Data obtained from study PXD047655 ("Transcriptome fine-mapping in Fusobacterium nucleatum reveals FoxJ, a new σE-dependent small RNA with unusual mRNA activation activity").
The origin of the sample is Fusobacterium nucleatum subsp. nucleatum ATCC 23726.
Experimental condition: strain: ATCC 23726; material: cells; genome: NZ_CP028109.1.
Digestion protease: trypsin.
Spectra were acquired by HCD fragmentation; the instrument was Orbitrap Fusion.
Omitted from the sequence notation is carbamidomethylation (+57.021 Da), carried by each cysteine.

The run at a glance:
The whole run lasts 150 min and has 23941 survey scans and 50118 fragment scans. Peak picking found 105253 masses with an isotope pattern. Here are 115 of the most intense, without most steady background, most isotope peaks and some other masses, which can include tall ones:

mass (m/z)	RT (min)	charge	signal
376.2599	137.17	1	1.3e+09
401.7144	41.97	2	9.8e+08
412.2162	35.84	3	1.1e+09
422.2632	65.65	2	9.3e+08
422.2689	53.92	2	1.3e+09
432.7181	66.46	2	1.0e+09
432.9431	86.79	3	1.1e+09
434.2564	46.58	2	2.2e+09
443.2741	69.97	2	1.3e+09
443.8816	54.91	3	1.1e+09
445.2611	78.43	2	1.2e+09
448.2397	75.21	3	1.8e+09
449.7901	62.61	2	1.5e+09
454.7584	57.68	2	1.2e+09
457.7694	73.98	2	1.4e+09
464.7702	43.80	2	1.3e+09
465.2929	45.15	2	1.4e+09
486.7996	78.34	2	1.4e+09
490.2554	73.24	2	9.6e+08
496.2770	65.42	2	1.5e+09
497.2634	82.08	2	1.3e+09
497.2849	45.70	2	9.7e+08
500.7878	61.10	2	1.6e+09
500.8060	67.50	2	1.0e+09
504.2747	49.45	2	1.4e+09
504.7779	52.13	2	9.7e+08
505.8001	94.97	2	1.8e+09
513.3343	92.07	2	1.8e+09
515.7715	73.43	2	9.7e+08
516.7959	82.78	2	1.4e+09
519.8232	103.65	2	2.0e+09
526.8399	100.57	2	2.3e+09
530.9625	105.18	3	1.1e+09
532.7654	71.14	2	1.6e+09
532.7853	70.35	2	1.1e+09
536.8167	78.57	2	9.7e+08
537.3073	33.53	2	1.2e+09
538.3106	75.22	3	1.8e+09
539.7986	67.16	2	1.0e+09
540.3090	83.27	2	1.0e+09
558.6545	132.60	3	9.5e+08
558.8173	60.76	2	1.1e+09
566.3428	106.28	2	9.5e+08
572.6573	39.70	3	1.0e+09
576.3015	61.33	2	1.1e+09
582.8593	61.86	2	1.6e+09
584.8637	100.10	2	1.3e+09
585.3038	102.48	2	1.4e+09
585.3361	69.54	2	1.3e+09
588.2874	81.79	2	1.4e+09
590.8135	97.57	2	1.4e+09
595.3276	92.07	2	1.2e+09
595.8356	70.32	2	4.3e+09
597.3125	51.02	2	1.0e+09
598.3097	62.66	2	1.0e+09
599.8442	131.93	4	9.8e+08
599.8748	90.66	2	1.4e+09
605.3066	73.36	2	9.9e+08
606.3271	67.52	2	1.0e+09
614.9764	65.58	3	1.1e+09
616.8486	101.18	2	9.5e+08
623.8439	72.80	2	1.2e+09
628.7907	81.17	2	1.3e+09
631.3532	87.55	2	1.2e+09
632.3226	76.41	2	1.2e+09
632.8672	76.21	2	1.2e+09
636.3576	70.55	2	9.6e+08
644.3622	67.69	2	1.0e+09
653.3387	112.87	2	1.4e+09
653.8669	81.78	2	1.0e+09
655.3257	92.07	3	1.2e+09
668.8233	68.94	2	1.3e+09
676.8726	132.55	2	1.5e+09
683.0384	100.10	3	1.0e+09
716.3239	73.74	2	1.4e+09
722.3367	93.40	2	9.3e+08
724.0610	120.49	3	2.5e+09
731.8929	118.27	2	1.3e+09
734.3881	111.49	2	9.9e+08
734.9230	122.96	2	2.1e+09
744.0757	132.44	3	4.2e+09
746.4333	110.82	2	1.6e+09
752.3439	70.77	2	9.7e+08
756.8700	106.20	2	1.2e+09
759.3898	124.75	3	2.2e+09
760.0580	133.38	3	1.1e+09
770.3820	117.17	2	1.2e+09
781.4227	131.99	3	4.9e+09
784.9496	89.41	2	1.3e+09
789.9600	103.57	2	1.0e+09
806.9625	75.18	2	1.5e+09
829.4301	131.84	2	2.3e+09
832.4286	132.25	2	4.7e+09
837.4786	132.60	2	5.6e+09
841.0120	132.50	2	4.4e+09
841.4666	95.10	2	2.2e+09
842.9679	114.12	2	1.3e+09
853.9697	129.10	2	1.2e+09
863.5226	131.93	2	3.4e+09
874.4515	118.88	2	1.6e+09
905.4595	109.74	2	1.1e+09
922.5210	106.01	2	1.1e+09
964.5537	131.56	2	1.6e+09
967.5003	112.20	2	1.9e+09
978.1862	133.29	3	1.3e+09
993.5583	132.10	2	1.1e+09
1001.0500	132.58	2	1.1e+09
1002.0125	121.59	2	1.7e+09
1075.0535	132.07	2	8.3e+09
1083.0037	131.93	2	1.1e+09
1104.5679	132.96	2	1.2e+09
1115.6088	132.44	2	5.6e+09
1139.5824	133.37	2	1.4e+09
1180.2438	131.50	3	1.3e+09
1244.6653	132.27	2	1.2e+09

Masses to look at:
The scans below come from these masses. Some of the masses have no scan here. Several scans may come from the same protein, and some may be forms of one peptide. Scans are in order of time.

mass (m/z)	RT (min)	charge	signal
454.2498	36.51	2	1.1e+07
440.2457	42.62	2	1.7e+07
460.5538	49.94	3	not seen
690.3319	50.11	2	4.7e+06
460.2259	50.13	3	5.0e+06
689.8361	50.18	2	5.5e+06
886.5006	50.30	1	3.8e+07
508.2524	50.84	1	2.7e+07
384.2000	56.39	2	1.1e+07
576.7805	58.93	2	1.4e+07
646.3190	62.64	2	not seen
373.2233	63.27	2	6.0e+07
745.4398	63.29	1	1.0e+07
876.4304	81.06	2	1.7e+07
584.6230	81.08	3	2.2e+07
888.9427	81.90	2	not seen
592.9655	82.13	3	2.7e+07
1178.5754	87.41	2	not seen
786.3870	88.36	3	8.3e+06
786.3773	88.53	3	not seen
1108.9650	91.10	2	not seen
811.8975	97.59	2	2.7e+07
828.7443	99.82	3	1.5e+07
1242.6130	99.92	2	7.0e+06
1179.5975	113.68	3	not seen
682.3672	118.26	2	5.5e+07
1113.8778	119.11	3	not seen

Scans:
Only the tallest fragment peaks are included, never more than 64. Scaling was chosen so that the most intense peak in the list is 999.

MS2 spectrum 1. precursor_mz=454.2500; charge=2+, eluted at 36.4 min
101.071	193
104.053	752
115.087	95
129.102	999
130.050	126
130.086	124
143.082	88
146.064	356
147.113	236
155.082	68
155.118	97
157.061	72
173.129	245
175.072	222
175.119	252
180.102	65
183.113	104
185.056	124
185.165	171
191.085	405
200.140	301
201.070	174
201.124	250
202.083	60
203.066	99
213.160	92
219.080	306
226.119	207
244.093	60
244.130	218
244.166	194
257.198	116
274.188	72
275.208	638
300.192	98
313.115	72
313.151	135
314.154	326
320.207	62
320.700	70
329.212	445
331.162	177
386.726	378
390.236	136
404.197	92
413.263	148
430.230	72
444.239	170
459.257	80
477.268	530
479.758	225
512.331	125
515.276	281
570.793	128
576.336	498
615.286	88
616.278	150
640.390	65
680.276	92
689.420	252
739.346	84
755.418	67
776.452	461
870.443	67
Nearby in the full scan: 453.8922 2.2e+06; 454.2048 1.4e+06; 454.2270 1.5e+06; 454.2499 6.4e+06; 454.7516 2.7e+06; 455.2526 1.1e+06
Assignment: MSLVSDKK
Certainty: 99%
Protein: Organic solvent tolerance protein OstA (HMPREF0397_0253, D5RAL8)
Fragment matches: 104.053 (imm. M), 129.102 (y1-H2O), 130.086 (y1-NH3), 147.113 (y1), 191.085 (a2), 201.070 (b2-H2O), 219.080 (b2), 257.198 (y2-H2O), 275.208 (y2), 300.192 (SLV internal), 313.151 (SDK-H2O internal), 314.154 (b3-H2O), 331.162 (SDK internal), 390.236 (y3), 430.230 (VSDK internal), 459.257 (y4-H2O), 477.268 (y4), 576.336 (y5), 615.286 (b6-H2O), 689.420 (y6), 776.452 (y7)

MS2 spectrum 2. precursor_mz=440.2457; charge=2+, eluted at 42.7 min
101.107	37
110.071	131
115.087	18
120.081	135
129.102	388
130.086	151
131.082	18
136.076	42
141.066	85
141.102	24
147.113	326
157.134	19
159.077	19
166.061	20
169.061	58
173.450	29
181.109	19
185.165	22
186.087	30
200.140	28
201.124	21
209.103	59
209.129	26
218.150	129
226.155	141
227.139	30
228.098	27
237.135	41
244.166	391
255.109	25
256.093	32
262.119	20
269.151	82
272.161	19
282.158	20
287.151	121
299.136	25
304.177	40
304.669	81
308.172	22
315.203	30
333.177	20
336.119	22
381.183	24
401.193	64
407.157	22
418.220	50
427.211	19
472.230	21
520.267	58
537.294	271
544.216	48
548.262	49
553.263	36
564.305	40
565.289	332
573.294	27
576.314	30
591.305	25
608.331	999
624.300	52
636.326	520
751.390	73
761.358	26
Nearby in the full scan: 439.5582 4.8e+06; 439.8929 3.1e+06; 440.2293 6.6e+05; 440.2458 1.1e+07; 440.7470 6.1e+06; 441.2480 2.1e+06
Assignment: FRGGFAPK
Certainty: 99%
Protein: Organic solvent tolerance protein OstA (HMPREF0397_0253, D5RAL8)
Fragment matches: 101.107 (imm. K), 120.081 (imm. F), 129.102 (y1-H2O), 130.086 (y1-NH3), 147.113 (y1), 226.155 (y2-H2O), 227.139 (y2-NH3), 244.166 (y2), 262.119 (GGF internal), 287.151 (b2-NH3), 304.177 (b2), 315.203 (y3), 401.193 (b4-NH3), 418.220 (b4), 537.294 (a5), 548.262 (b5-NH3), 565.289 (b5), 576.314 (y6), 608.331 (a6), 636.326 (b6)
Another precursor seems to contribute: ANSAIVHAGYDAK/3 at m/z 439.56, with 186.087 (b2), 218.150 (y2), 333.177 (y3), 553.263 (y5), 624.300 (y6), 761.358 (y7)

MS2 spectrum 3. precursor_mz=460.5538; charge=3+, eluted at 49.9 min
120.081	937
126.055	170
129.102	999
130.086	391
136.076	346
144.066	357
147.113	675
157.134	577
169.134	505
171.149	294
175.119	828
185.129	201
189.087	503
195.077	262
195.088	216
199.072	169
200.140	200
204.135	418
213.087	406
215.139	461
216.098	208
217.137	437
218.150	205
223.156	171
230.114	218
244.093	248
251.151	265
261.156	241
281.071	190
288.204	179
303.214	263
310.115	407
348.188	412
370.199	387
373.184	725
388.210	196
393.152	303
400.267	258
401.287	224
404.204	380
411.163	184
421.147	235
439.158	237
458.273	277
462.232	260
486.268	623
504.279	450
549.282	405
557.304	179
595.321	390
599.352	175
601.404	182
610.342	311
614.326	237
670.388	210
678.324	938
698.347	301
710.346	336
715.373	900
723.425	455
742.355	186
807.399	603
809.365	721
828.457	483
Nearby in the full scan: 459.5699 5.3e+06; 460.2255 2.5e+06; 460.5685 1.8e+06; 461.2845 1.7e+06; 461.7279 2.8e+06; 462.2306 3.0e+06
Assignment: DTNELPDYEKR
Certainty: 99%
Protein: Organic solvent tolerance protein OstA (HMPREF0397_0253, D5RAL8)
Fragment matches: 136.076 (imm. Y), 175.119 (y1), 189.087 (a2), 199.072 (b2-H2O), 303.214 (y2), 404.204 (y6 2+), 595.321 (y4), 710.346 (y5), 807.399 (y6)

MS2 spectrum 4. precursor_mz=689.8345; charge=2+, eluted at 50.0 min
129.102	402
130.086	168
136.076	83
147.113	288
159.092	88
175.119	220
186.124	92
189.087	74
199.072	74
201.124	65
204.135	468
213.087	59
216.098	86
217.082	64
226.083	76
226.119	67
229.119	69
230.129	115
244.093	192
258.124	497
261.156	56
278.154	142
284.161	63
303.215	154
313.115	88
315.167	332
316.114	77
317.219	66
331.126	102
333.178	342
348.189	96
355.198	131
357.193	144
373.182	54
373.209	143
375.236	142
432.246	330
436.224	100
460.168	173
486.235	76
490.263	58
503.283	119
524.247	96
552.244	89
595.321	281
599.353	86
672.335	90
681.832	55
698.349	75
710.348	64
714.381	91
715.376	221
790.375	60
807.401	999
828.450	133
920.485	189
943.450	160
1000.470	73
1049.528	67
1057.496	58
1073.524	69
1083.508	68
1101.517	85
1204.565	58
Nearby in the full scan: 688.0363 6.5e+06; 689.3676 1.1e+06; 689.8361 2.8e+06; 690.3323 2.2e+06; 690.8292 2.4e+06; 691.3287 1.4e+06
Assignment: NTNELPDYEKR
Certainty: 99%
Protein: a variant or close relative of Organic solvent tolerance protein OstA (HMPREF0397_0253, D5RAL8)
Fragment matches: 136.076 (imm. Y), 175.119 (y1), 199.072 (b2-NH3), 216.098 (b2), 303.215 (y2), 313.115 (b3-NH3), 595.321 (y4), 710.348 (y5), 790.375 (y6-NH3), 807.401 (y6), 920.485 (y7), 1049.528 (y8)

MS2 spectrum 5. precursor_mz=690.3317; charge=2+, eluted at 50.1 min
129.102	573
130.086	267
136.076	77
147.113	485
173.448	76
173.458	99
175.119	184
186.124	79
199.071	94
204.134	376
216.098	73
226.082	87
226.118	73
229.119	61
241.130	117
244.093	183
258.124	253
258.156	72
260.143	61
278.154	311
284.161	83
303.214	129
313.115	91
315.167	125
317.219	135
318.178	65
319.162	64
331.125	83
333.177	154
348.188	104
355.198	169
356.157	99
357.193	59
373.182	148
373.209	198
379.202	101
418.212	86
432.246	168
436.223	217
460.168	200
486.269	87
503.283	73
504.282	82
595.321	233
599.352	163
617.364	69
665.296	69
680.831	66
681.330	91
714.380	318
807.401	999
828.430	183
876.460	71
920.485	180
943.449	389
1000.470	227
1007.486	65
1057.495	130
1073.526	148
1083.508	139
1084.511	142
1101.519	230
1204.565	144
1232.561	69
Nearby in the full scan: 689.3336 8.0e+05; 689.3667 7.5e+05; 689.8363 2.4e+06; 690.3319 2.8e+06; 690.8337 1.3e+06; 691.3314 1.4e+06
The same neutral mass as scan 3, in a different charge state and at about the same time. Shared peaks include scan 3's y1, y2, y4 and y6.
Assignment: DTNELPDYEKR
Certainty: 90%
Protein: Organic solvent tolerance protein OstA (HMPREF0397_0253, D5RAL8)
Fragment matches: 136.076 (imm. Y), 175.119 (y1), 199.071 (b2-H2O), 303.214 (y2), 313.115 (b3-H2O), 331.125 (b3), 460.168 (b4), 595.321 (y4), 807.401 (y6), 920.485 (y7)
Another precursor seems to contribute: NSYHCVIGVSGGK/2 at m/z 689.33, with 147.113 (y1), 204.134 (y2), 348.188 (y4), 504.282 (y6), 617.364 (y7), 876.460 (y9)

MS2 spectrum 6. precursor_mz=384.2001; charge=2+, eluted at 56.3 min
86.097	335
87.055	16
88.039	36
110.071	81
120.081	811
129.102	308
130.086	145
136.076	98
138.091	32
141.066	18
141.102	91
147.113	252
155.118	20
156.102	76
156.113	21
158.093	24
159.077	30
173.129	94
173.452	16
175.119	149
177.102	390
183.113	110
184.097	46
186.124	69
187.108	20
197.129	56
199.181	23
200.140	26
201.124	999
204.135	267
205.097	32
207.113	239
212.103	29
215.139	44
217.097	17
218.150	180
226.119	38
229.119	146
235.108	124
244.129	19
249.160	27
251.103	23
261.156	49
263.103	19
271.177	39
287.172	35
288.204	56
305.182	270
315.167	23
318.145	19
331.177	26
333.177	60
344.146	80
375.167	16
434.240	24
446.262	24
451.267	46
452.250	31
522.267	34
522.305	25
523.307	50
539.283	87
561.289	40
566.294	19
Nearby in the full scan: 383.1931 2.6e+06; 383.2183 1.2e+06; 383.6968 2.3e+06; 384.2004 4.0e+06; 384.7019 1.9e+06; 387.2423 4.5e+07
Assignment: DLSFTGK
Certainty: 99%
Protein: Organic solvent tolerance protein OstA (HMPREF0397_0253, D5RAL8)
Fragment matches: 86.097 (imm. L/I), 88.039 (a1), 120.081 (imm. F), 129.102 (y1-H2O), 130.086 (y1-NH3), 141.066 (TG-H2O internal), 147.113 (y1), 159.077 (TG internal), 186.124 (y2-H2O), 187.108 (y2-NH3), 201.124 (a2), 204.135 (y2), 207.113 (SF-CO internal), 217.097 (SF-H2O internal), 229.119 (b2), 235.108 (SF internal), 287.172 (y3-H2O), 305.182 (y3), 434.240 (y4-H2O), 452.250 (y4), 539.283 (y5)

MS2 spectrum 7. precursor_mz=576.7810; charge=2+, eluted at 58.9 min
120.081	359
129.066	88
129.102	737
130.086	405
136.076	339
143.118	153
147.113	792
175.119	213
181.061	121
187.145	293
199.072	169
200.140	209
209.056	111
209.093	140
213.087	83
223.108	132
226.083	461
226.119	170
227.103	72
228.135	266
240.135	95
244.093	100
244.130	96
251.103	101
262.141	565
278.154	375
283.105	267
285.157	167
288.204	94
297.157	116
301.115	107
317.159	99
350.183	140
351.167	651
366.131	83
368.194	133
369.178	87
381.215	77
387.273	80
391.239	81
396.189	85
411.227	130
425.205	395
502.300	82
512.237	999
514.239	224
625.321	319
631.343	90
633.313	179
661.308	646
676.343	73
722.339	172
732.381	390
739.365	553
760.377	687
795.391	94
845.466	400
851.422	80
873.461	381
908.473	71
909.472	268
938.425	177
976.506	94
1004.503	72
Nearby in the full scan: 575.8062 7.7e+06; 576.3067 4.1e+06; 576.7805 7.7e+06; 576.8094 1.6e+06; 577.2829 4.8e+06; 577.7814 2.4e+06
Assignment: ENGLNISYDK
Certainty: 99%
Protein: Organic solvent tolerance protein OstA (HMPREF0397_0253, D5RAL8)
Fragment matches: 129.102 (y1-H2O), 130.086 (y1-NH3), 136.076 (imm. Y), 147.113 (y1), 226.083 (b2-H2O), 244.093 (b2), 244.130 (y2-H2O), 262.141 (y2), 283.105 (b3-H2O), 285.157 (NGL internal), 301.115 (b3), 366.131 (SYD internal), 396.189 (b4-H2O), 425.205 (y3), 512.237 (y4), 625.321 (y5), 722.339 (y6-NH3), 739.365 (y6), 909.472 (y8)
Another precursor seems to contribute: NRENFVIMK/2 at m/z 575.80, with 278.154 (y2), 391.239 (y3), 514.239 (b4), 661.308 (b5), 760.377 (b6), 873.461 (b7), 1004.503 (b8)

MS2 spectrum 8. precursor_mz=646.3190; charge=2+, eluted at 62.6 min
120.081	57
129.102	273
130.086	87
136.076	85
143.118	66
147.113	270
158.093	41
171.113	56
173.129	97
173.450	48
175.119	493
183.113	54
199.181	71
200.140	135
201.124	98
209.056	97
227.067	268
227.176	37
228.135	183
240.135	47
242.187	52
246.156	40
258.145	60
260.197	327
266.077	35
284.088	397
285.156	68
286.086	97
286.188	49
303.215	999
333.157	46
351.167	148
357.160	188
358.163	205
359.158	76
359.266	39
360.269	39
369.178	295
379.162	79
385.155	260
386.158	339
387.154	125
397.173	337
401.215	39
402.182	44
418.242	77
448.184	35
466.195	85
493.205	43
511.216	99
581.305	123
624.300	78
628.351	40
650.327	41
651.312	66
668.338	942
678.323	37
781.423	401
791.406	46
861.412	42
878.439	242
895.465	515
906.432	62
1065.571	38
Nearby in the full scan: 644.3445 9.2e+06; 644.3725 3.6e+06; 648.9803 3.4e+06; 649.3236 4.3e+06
Assignment: EN[Ammonia-loss]GLNISYDKR
Certainty: 75%
Runners-up: none of these (prob. 25%)
Protein: Organic solvent tolerance protein OstA (HMPREF0397_0253, D5RAL8), if the peptide is right
Fragment matches: 136.076 (imm. Y), 143.118 (GL-CO internal), 158.093 (y1-NH3), 171.113 (GL internal), 173.129 (IS-CO internal), 175.119 (y1), 183.113 (IS-H2O internal), 200.140 (LN-CO internal), 201.124 (IS internal), 209.056 (b2-H2O), 227.067 (b2), 228.135 (LN internal), 266.077 (b3-H2O), 284.088 (b3), 285.156 (GLN internal), 286.188 (y2-NH3), 303.215 (y2), 369.178 (a4), 379.162 (b4-H2O), 397.173 (b4), 401.215 (y3-NH3), 418.242 (y3), 493.205 (b5-H2O), 511.216 (b5), 581.305 (y4), 624.300 (b6), 650.327 (y5-H2O), 651.312 (y5-NH3), 668.338 (y5), 781.423 (y6), 878.439 (y7-NH3), 895.465 (y7), 1065.571 (y9)

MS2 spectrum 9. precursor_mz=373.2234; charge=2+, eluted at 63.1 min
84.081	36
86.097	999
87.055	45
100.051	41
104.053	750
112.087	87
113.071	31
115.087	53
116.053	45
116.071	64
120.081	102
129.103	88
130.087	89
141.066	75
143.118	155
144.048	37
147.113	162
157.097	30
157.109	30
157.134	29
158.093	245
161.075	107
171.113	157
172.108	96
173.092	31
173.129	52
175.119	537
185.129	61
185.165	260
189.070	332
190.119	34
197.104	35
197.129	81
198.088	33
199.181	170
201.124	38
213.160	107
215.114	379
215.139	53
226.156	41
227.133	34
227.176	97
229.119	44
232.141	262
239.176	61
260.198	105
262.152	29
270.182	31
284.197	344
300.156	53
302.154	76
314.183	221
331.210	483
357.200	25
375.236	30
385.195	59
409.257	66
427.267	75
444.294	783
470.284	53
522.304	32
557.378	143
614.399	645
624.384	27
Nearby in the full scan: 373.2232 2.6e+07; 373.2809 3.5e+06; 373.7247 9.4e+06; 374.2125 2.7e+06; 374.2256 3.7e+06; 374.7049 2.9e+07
Assignment: MGILVGR
Certainty: 99%
Protein: Organic solvent tolerance protein OstA (HMPREF0397_0253, D5RAL8)
Fragment matches: 86.097 (imm. L/I), 104.053 (imm. M), 112.087 (imm. R-NH3), 129.103 (VG-CO internal), 143.118 (GI-CO internal), 157.097 (VG internal), 157.109 (y1-H2O), 158.093 (y1-NH3), 161.075 (a2), 171.113 (GI internal), 175.119 (y1), 185.165 (LV-CO internal), 189.070 (b2), 199.181 (IL-CO internal), 213.160 (LV internal), 215.114 (y2-NH3), 227.176 (IL internal), 232.141 (y2), 270.182 (LVG internal), 284.197 (GIL internal), 302.154 (b3), 314.183 (y3-NH3), 331.210 (y3), 427.267 (y4-NH3), 444.294 (y4), 557.378 (y5), 614.399 (y6)

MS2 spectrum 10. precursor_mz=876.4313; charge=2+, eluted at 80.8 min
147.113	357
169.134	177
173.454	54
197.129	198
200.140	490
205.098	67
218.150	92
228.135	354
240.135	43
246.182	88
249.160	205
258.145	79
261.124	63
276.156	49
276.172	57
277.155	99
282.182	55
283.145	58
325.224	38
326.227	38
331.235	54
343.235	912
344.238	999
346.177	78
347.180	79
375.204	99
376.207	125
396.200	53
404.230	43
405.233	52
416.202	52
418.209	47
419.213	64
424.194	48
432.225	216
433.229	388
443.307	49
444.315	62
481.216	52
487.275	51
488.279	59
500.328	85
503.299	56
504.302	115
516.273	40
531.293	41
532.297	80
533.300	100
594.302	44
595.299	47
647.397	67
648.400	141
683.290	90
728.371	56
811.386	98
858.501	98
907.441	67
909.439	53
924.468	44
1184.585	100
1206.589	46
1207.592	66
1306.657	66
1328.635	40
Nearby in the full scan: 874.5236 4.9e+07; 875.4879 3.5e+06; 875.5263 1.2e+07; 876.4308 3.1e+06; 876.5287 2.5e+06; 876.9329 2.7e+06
Assignment: IYFGSPYIKYEDEK
Certainty: 99%
Protein: Organic solvent tolerance protein OstA (HMPREF0397_0253, D5RAL8)
Fragment matches: 147.113 (y1), 249.160 (a2), 258.145 (y2-H2O), 276.156 (y2), 277.155 (b2), 683.290 (y5), 811.386 (y6), 907.441 (y7-NH3), 924.468 (y7), 1184.585 (y9), 1328.635 (y11)

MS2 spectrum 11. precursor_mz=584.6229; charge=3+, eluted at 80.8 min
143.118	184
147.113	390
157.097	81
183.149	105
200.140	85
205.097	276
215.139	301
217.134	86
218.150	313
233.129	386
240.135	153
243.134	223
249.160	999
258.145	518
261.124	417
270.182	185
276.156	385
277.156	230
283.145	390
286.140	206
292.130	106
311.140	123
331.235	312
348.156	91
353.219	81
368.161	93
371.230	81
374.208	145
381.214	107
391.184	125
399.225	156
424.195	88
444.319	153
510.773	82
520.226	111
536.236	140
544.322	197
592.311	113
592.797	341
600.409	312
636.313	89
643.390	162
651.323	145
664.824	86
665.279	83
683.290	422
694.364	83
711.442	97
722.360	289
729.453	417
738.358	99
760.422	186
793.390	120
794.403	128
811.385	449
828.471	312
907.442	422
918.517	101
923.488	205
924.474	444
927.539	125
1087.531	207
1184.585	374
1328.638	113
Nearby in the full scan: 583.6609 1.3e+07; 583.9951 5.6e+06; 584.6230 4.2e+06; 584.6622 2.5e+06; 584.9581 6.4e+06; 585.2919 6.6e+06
Same neutral mass as scan 10, at another charge and at about the same time. Recurring here: that scan's b2, y1, y2, y5, y6, y7, y9 and y11.
Assignment: IYFGSPYIKYEDEK
Certainty: 99%
Protein: Organic solvent tolerance protein OstA (HMPREF0397_0253, D5RAL8)
Fragment matches: 147.113 (y1), 205.097 (FG internal), 233.129 (PY-CO internal), 249.160 (a2), 258.145 (y2-H2O), 261.124 (PY internal), 276.156 (y2), 277.156 (b2), 283.145 (YF-CO internal), 292.130 (FGS internal), 311.140 (YF internal), 348.156 (SPY internal), 368.161 (YFG internal), 374.208 (PYI internal), 391.184 (y3), 520.226 (y4), 536.236 (KYED internal), 592.797 (y9 2+), 636.313 (y10 2+), 664.824 (y11 2+), 665.279 (y5-H2O), 683.290 (y5), 738.358 (y12 2+), 811.385 (y6), 907.442 (y7-NH3), 924.474 (y7), 1087.531 (y8), 1184.585 (y9), 1328.638 (y11)

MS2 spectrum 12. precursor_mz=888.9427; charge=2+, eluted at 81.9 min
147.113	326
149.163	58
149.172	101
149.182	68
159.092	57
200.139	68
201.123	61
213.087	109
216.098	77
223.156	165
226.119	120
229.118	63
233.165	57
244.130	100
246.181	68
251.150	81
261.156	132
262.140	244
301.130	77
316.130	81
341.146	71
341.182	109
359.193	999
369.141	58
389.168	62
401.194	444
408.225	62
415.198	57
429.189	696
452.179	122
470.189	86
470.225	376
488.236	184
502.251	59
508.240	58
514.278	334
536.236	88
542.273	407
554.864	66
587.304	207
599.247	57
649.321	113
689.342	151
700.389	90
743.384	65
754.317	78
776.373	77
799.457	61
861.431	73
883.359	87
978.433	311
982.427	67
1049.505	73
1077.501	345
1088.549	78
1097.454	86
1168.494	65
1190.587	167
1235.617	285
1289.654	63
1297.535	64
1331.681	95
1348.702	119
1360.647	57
Assignment: AGYHIFSSDVIVEPDK
Certainty: 35%
Runners-up: AGYHIFSSDVLVEPDK (prob. 30%); AGYHLFSSDVLVEPDK (prob. 30%)
The sequence fits with Ile and with Leu.
Protein: Organic solvent tolerance protein OstA (HMPREF0397_0253, D5RAL8)
Fragment matches, taking the likeliest candidate: 147.113 (y1), 201.123 (VE-CO internal), 213.087 (PD internal), 223.156 (HI-CO internal), 229.118 (VE internal), 244.130 (y2-H2O), 251.150 (HI internal), 262.140 (y2), 301.130 (YH internal), 341.182 (y3-H2O), 359.193 (y3), 389.168 (SSDV internal), 401.194 (a4), 429.189 (b4), 470.225 (y4-H2O), 488.236 (y4), 514.278 (a5), 542.273 (b5), 587.304 (y5), 689.342 (b6), 700.389 (y6), 743.384 (y13 2+), 776.373 (b7), 799.457 (y7), 978.433 (b9), 1049.505 (a10), 1077.501 (b10), 1088.549 (y10), 1190.587 (b11), 1235.617 (y11), 1289.654 (b12), 1331.681 (y12-NH3), 1348.702 (y12)

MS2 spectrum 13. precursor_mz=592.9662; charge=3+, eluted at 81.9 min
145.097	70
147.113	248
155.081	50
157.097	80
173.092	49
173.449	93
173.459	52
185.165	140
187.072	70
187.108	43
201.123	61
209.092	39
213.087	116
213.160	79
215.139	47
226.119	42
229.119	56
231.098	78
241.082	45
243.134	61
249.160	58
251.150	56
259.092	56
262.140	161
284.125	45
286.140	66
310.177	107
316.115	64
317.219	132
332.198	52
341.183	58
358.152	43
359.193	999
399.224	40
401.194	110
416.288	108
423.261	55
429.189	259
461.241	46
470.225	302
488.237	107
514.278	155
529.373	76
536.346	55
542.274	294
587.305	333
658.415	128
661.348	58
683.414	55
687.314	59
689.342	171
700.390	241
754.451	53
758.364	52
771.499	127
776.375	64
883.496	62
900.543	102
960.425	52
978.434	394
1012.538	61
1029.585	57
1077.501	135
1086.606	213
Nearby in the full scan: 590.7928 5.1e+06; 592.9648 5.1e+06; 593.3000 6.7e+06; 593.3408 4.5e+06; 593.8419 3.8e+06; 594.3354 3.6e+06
Assignment: AGYHIFSSDVIVEPDK
Certainty: 35%
Runners-up: AGYHIFSSDVLVEPDK (prob. 30%); AGYHLFSSDVLVEPDK (prob. 30%)
The sequence fits with Ile and with Leu.
Protein: Organic solvent tolerance protein OstA (HMPREF0397_0253, D5RAL8)
Fragment matches, taking the likeliest candidate: 147.113 (y1), 185.165 (VI-CO internal), 201.123 (VE-CO internal), 213.087 (PD internal), 213.160 (VI internal), 229.119 (VE internal), 251.150 (HI internal), 262.140 (y2), 341.183 (y3-H2O), 358.152 (GYH internal), 359.193 (y3), 401.194 (a4), 429.189 (b4), 470.225 (y4-H2O), 488.237 (y4), 514.278 (a5), 542.274 (b5), 587.305 (y5), 661.348 (a6), 689.342 (b6), 700.390 (y6), 776.375 (b7), 960.425 (b9-H2O), 978.434 (b9), 1077.501 (b10)

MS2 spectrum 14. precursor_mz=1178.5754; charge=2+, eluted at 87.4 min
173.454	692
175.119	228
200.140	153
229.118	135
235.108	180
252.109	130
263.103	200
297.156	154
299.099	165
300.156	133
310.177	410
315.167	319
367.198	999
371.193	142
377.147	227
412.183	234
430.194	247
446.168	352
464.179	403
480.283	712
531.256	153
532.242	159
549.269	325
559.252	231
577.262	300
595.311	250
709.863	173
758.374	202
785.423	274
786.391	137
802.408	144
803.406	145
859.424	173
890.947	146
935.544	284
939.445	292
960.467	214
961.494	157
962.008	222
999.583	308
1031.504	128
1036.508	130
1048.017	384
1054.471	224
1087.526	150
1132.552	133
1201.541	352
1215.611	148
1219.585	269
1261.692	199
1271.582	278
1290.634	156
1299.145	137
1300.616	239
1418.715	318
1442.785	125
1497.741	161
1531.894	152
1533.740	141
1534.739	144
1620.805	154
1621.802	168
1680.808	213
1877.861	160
Assignment: FDNSLVFDGKSTVSTYDIGYK
Certainty: 98%
Protein: a variant or close relative of Organic solvent tolerance protein OstA (HMPREF0397_0253, D5RAL8)
Fragment matches: 235.108 (a2), 263.103 (b2), 297.156 (NSL-H2O internal), 310.177 (y2), 315.167 (NSL internal), 367.198 (y3), 377.147 (b3), 430.194 (DNSL internal), 446.168 (b4-H2O), 464.179 (b4), 480.283 (y4), 549.269 (a5), 559.252 (b5-H2O), 577.262 (b5), 595.311 (y5), 709.863 (y13 2+), 758.374 (y6), 859.424 (y7), 1418.715 (y13), 1533.740 (y14), 1534.739 (y14 isotope), 1680.808 (y15)

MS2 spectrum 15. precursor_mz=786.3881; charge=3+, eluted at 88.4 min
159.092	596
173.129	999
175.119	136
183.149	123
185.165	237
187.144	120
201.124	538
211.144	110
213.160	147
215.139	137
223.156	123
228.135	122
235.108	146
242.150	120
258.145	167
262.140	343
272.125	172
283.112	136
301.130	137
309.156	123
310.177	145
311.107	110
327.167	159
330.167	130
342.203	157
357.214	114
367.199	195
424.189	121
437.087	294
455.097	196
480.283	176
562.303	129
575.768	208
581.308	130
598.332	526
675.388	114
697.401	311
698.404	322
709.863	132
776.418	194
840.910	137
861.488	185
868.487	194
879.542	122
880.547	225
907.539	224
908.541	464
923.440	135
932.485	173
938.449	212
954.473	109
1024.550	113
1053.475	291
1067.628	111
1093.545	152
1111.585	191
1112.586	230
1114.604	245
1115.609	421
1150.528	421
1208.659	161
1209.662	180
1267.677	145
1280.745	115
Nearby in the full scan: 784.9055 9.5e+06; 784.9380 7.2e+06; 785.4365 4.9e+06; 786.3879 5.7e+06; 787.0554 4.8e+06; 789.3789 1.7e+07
Assignment: FDNSLVFDGKSTVSTYDIGYK at M+1
Certainty: 60%
Runners-up: none of these (prob. 40%)
Protein: a variant or close relative of Organic solvent tolerance protein OstA (HMPREF0397_0253, D5RAL8), if the peptide is right
Fragment matches: 235.108 (a2), 310.177 (y2), 367.199 (y3), 480.283 (y4), 709.863 (y13 2+), 840.910 (y15 2+)

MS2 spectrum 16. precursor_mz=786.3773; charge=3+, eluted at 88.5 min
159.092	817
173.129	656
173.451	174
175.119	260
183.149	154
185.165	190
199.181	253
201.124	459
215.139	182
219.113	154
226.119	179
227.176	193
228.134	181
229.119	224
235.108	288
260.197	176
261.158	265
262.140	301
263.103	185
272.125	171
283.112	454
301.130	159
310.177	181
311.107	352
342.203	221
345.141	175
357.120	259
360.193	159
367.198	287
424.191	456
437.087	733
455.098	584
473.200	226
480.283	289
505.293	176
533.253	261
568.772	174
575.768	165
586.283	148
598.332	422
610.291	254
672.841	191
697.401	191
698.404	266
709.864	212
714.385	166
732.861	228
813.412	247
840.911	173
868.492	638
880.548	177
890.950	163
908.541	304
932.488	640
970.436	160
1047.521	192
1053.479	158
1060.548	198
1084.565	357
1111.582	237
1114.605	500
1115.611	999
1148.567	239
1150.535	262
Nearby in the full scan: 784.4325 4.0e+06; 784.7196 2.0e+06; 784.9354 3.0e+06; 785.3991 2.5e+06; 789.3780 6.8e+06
Relative to scan 14, this peptide measures about 0.97 Da heavier. Shared peaks include that scan's b2, y2, y3, y4 and y13 2+.
Assignment: FDN[Deamidated]SLVFDGKSTVSTYDIGYK
Certainty: 55%
Runners-up: FDNSLVFDGKSTVSTYDIGYK at M+1 (prob. 5%); none of these (prob. 40%)
The 1 Da shift has two readings: isotope or deamidation.
Protein: a variant or close relative of Organic solvent tolerance protein OstA (HMPREF0397_0253, D5RAL8), if the peptide is right
Fragment matches, taking the likeliest candidate: 235.108 (a2), 263.103 (b2), 310.177 (y2), 367.198 (y3), 480.283 (y4), 672.841 (y12-NH3 2+), 709.864 (y13 2+), 840.911 (y15 2+)

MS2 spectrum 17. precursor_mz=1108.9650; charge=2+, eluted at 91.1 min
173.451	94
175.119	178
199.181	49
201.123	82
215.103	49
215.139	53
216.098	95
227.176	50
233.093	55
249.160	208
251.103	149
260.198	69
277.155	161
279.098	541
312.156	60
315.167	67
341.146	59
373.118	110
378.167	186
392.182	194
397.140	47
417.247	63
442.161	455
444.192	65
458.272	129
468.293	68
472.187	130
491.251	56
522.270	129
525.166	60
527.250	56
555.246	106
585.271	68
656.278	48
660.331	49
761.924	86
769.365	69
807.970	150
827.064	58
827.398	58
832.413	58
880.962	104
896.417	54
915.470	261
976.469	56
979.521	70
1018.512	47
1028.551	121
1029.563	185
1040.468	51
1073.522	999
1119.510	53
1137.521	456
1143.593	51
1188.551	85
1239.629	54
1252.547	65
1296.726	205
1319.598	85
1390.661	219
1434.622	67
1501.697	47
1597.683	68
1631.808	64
Assignment: YDYLYDMDPGSTASDLM[Oxidation]SR at M+1
Certainty: 98%
Protein: Organic solvent tolerance protein OstA (HMPREF0397_0253, D5RAL8)
Fragment matches: 175.119 (y1), 251.103 (a2), 279.098 (b2), 392.182 (DYL internal), 442.161 (b3), 458.272 (y4-CH4SO), 522.270 (y4), 525.166 (YDMD internal), 527.250 (a4), 555.246 (b4), 660.331 (y6-CH4SO), 832.413 (y8-CH4SO), 896.417 (y8), 976.469 (y10-CH4SO), 1040.468 (y10), 1073.522 (y11-CH4SO), 1119.510 (y11-H2O), 1137.521 (y11), 1188.551 (y12-CH4SO), 1252.547 (y12), 1319.598 (y13-CH4SO), 1434.622 (y14-CH4SO), 1597.683 (y15-CH4SO)

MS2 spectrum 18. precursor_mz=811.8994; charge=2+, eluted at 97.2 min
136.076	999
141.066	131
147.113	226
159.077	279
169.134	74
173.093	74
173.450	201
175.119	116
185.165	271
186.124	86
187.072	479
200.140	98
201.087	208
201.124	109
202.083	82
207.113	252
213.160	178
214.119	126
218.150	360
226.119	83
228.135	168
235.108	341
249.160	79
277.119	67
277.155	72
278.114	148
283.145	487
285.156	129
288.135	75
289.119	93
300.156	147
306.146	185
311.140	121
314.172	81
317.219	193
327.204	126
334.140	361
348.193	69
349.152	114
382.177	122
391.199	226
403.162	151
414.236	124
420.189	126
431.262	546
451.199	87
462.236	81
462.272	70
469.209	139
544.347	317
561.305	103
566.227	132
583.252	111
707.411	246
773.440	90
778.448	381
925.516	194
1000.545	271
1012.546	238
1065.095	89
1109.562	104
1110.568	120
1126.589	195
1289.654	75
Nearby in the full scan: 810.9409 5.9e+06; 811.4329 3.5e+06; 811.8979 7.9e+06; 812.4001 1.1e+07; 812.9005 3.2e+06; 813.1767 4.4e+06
Assignment: GEFYNSFAYINVAK
Certainty: 99%
Protein: Organic solvent tolerance protein OstA (HMPREF0397_0253, D5RAL8)
Fragment matches: 136.076 (imm. Y), 147.113 (y1), 159.077 (a2), 186.124 (NV-CO internal), 187.072 (b2), 200.140 (y2-H2O), 201.124 (y2-NH3), 202.083 (NS internal), 207.113 (SF-CO internal), 214.119 (NV internal), 218.150 (y2), 228.135 (IN internal), 235.108 (SF internal), 249.160 (YI-CO internal), 277.119 (EF internal), 277.155 (YI internal), 278.114 (YN internal), 283.145 (FY-CO internal), 285.156 (NVA internal), 306.146 (a3), 311.140 (FY internal), 317.219 (y3), 327.204 (INV internal), 334.140 (b3), 348.193 (AYI internal), 349.152 (NSF internal), 382.177 (FAY internal), 391.199 (YIN internal), 414.236 (y4-NH3), 420.189 (NSFA internal), 431.262 (y4), 462.236 (AYIN internal), 469.209 (SFAY internal), 544.347 (y5), 707.411 (y6), 778.448 (y7), 925.516 (y8), 1012.546 (y9), 1109.562 (y10-NH3), 1110.568 (y10-NH3 isotope), 1126.589 (y10), 1289.654 (y11)

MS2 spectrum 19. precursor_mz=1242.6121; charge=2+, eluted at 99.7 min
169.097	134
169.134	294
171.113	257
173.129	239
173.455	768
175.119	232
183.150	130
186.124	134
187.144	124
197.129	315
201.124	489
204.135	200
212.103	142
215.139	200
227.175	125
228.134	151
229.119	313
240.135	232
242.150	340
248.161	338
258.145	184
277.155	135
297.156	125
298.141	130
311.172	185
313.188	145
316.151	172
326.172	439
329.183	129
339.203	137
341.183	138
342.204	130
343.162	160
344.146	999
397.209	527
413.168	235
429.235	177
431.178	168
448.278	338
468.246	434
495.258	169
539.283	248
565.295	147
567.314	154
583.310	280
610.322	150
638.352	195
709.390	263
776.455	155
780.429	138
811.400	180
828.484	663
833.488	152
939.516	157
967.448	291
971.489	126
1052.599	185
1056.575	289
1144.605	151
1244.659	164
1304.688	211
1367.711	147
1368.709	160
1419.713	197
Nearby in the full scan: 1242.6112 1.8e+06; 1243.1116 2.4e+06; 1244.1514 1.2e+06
Assignment: IDDISYGSTIDHDLYTNLSLTK
Certainty: 90%
Protein: Organic solvent tolerance protein OstA (HMPREF0397_0253, D5RAL8)
Fragment matches: 201.124 (a2), 229.119 (b2), 248.161 (y2), 311.172 (TNL-H2O internal), 316.151 (a3), 329.183 (TNL internal), 344.146 (b3), 431.178 (DDIS internal), 448.278 (y4), 776.455 (y7), 939.516 (y8), 1052.599 (y9), 1304.688 (y11), 1419.713 (y12)

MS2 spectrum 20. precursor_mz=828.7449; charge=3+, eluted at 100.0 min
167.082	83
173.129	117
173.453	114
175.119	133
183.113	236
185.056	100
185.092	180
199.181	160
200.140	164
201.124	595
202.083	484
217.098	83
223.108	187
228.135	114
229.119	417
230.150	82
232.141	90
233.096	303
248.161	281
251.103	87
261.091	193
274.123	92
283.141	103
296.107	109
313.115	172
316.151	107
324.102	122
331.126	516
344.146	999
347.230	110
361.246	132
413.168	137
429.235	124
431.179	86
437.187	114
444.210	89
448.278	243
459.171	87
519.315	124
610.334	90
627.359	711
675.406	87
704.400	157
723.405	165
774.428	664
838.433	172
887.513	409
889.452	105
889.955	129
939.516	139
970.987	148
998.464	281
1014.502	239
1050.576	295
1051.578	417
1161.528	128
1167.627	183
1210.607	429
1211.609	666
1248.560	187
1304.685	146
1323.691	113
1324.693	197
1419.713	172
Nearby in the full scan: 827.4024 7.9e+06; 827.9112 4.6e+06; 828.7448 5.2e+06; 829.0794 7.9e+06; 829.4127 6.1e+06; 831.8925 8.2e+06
Same neutral mass as scan 19, at another charge and at about the same time. Shared peaks include that scan's b2, b3, y2, y4, y8, y11 and y12.
Assignment: IDDISYGSTIDHDLYTNLSLTK
Certainty: 99%
Protein: Organic solvent tolerance protein OstA (HMPREF0397_0253, D5RAL8)
Fragment matches: 201.124 (a2), 229.119 (b2), 230.150 (y2-H2O), 248.161 (y2), 316.151 (a3), 344.146 (b3), 361.246 (y3), 431.179 (DDIS internal), 448.278 (y4), 675.406 (y6), 889.452 (y16 2+), 889.955 (y16 2+ isotope), 939.516 (y8), 970.987 (y17 2+), 1014.502 (y18 2+), 1167.627 (y10), 1304.685 (y11), 1419.713 (y12)
Another precursor seems to contribute: NSEICYIFPANIGR/2 at m/z 827.41, with 175.119 (y1), 202.083 (b2), 232.141 (y2), 331.126 (b3), 444.210 (b4), 627.359 (y6), 774.428 (y7), 887.513 (y8), 1050.576 (y9), 1210.607 (y10), 1323.691 (y11)

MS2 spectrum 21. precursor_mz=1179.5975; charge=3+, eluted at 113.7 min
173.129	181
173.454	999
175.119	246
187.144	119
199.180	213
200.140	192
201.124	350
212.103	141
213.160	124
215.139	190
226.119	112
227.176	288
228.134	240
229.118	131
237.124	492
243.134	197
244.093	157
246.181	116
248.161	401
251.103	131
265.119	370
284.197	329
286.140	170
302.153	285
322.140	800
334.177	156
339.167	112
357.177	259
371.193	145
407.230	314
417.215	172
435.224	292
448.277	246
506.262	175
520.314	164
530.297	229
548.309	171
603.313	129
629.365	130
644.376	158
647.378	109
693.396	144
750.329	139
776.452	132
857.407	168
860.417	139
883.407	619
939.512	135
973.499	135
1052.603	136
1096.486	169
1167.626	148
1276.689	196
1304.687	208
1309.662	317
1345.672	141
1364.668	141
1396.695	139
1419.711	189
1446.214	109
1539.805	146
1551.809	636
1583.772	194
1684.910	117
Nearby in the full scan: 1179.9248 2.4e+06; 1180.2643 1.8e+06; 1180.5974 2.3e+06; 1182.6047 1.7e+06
Relative to scan 20, this peptide measures about 1052.56 Da heavier. Recurring here: that scan's y2, y4, y8, y10, y11 and y12. Shifted by that mass: that scan's b3 to 1396.695 (b12 here).
Assignment: TYGLLVYDKIDDISYGSTIDHDLYTNLSLTK
Certainty: 90%
Protein: Organic solvent tolerance protein OstA (HMPREF0397_0253, D5RAL8)
Fragment matches: 237.124 (a2), 248.161 (y2), 265.119 (b2), 284.197 (GLL internal), 322.140 (b3), 334.177 (YGL internal), 407.230 (a4), 417.215 (b4-H2O), 435.224 (b4), 448.277 (y4), 506.262 (VYDK internal), 520.314 (a5), 530.297 (b5-H2O), 548.309 (b5), 629.365 (b6-H2O), 647.378 (b6), 776.452 (y7), 939.512 (y8), 1052.603 (y9), 1167.626 (y10), 1304.687 (y11), 1396.695 (b12), 1419.711 (y12)

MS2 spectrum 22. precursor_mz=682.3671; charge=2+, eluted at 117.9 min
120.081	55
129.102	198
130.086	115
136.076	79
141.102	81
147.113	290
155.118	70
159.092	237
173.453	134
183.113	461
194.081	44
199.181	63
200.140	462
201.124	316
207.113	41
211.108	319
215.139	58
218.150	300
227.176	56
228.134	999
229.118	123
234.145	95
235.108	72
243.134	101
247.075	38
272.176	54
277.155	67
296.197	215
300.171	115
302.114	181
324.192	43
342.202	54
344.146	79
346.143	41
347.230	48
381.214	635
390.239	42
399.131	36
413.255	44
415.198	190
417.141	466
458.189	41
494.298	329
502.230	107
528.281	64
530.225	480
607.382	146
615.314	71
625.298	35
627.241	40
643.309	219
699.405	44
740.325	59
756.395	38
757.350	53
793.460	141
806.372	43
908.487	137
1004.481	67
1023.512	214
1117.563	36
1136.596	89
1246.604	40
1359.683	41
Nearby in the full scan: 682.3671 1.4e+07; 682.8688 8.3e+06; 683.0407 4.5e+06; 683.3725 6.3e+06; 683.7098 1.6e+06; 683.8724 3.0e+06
Assignment: LNIDDWLIYAK
Certainty: 99%
Protein: Organic solvent tolerance protein OstA (HMPREF0397_0253, D5RAL8)
Fragment matches: 129.102 (y1-H2O), 130.086 (y1-NH3), 136.076 (imm. Y), 147.113 (y1), 159.092 (imm. W), 199.181 (LI-CO internal), 200.140 (a2), 201.124 (y2-NH3), 207.113 (YA-CO internal), 211.108 (b2-NH3), 218.150 (y2), 227.176 (LI internal), 228.134 (b2), 229.118 (ID internal), 235.108 (YA internal), 272.176 (WL-CO internal), 277.155 (IY internal), 300.171 (WL internal), 302.114 (DW internal), 324.192 (b3-NH3), 344.146 (IDD internal), 381.214 (y3), 390.239 (LIY internal), 413.255 (WLI internal), 415.198 (DWL internal), 417.141 (DDW internal), 458.189 (NIDD internal), 494.298 (y4), 528.281 (DWLI internal), 530.225 (IDDW internal), 607.382 (y5), 740.325 (b6-NH3), 757.350 (b6), 793.460 (y6), 908.487 (y7), 1023.512 (y8), 1136.596 (y9)

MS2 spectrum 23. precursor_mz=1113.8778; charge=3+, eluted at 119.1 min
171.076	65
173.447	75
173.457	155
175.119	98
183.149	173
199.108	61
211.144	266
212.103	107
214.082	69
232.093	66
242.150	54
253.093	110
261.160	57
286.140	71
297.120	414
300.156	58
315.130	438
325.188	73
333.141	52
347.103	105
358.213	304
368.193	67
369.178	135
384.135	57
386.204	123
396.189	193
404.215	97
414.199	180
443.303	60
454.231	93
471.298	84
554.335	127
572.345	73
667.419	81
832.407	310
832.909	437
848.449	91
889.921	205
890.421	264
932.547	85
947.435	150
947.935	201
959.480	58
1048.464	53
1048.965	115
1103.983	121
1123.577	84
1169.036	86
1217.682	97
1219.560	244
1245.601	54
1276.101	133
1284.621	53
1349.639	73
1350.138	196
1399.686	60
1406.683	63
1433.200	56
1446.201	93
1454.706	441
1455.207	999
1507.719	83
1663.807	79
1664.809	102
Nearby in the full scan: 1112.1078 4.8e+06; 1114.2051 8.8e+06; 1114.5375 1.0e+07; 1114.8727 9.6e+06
Assignment: SGSTVPLFITIQSDDDYGAATSMGFLYGNRR
Certainty: 90%
Protein: Organic solvent tolerance protein OstA (HMPREF0397_0253, D5RAL8)
Fragment matches: 175.119 (y1), 214.082 (b3-H2O), 232.093 (b3), 315.130 (b4-H2O), 333.141 (b4), 358.213 (PLF internal), 414.199 (b5-H2O), 471.298 (PLFI internal), 572.345 (PLFIT internal), 832.407 (y15 2+), 832.909 (y15 2+ isotope), 889.921 (y16 2+), 890.421 (y16 2+ isotope), 947.435 (y17 2+), 947.935 (y17 2+ isotope), 1048.464 (y19 2+), 1048.965 (y19 2+ isotope), 1103.983 (y20-NH3 2+), 1169.036 (y21 2+), 1219.560 (y22 2+), 1276.101 (y23 2+), 1284.621 (y11-NH3), 1349.639 (y24 2+), 1350.138 (y24 2+ isotope), 1446.201 (y26-NH3 2+), 1454.706 (y26 2+), 1455.207 (y26 2+ isotope), 1663.807 (y15), 1664.809 (y15 isotope)

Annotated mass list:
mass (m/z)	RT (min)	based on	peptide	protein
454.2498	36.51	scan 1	MSLVSDKK	Organic solvent tolerance protein OstA (D5RAL8)
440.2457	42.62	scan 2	FRGGFAPK	Organic solvent tolerance protein OstA (D5RAL8)
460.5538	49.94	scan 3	DTNELPDYEKR	Organic solvent tolerance protein OstA (D5RAL8)
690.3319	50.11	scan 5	DTNELPDYEKR	Organic solvent tolerance protein OstA (D5RAL8)
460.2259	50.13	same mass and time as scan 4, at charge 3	NTNELPDYEKR	a variant or close relative of Organic solvent tolerance protein OstA (D5RAL8)
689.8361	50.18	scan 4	NTNELPDYEKR	a variant or close relative of Organic solvent tolerance protein OstA (D5RAL8)
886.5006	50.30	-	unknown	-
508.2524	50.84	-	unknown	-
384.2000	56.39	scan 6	DLSFTGK	Organic solvent tolerance protein OstA (D5RAL8)
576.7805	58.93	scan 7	ENGLNISYDK	Organic solvent tolerance protein OstA (D5RAL8)
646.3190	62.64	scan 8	EN[Ammonia-loss]GLNISYDKR (uncertain)	Organic solvent tolerance protein OstA (D5RAL8), if the peptide is right
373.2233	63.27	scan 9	MGILVGR	Organic solvent tolerance protein OstA (D5RAL8)
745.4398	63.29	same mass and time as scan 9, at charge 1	MGILVGR	Organic solvent tolerance protein OstA (D5RAL8)
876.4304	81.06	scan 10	IYFGSPYIKYEDEK	Organic solvent tolerance protein OstA (D5RAL8)
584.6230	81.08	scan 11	IYFGSPYIKYEDEK	Organic solvent tolerance protein OstA (D5RAL8)
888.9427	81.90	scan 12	AGYHIFSSDVIVEPDK (I or L uncertain)	Organic solvent tolerance protein OstA (D5RAL8)
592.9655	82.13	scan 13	AGYHIFSSDVIVEPDK (I or L uncertain)	Organic solvent tolerance protein OstA (D5RAL8)
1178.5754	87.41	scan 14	FDNSLVFDGKSTVSTYDIGYK	a variant or close relative of Organic solvent tolerance protein OstA (D5RAL8)
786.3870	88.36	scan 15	FDNSLVFDGKSTVSTYDIGYK at M+1 (uncertain)	a variant or close relative of Organic solvent tolerance protein OstA (D5RAL8), if the peptide is right
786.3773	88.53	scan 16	FDN[Deamidated]SLVFDGKSTVSTYDIGYK (uncertain)	a variant or close relative of Organic solvent tolerance protein OstA (D5RAL8), if the peptide is right
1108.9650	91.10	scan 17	YDYLYDMDPGSTASDLM[Oxidation]SR at M+1	Organic solvent tolerance protein OstA (D5RAL8)
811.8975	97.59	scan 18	GEFYNSFAYINVAK	Organic solvent tolerance protein OstA (D5RAL8)
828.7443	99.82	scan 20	IDDISYGSTIDHDLYTNLSLTK	Organic solvent tolerance protein OstA (D5RAL8)
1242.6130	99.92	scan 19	IDDISYGSTIDHDLYTNLSLTK	Organic solvent tolerance protein OstA (D5RAL8)
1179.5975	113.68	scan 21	TYGLLVYDKIDDISYGSTIDHDLYTNLSLTK	Organic solvent tolerance protein OstA (D5RAL8)
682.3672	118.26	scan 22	LNIDDWLIYAK	Organic solvent tolerance protein OstA (D5RAL8)
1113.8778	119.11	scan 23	SGSTVPLFITIQSDDDYGAATSMGFLYGNRR	Organic solvent tolerance protein OstA (D5RAL8)

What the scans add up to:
- Scans 1, 2, 3, 4, 5, 6, 7, 9, 10, 11, 12, 13, 14, 17, 18, 19, 20, 21, 22 and 23: 16 peptides of Organic solvent tolerance protein OstA (HMPREF0397_0253, D5RAL8) or of its close relatives. Scans 8, 15 and 16 may belong here too.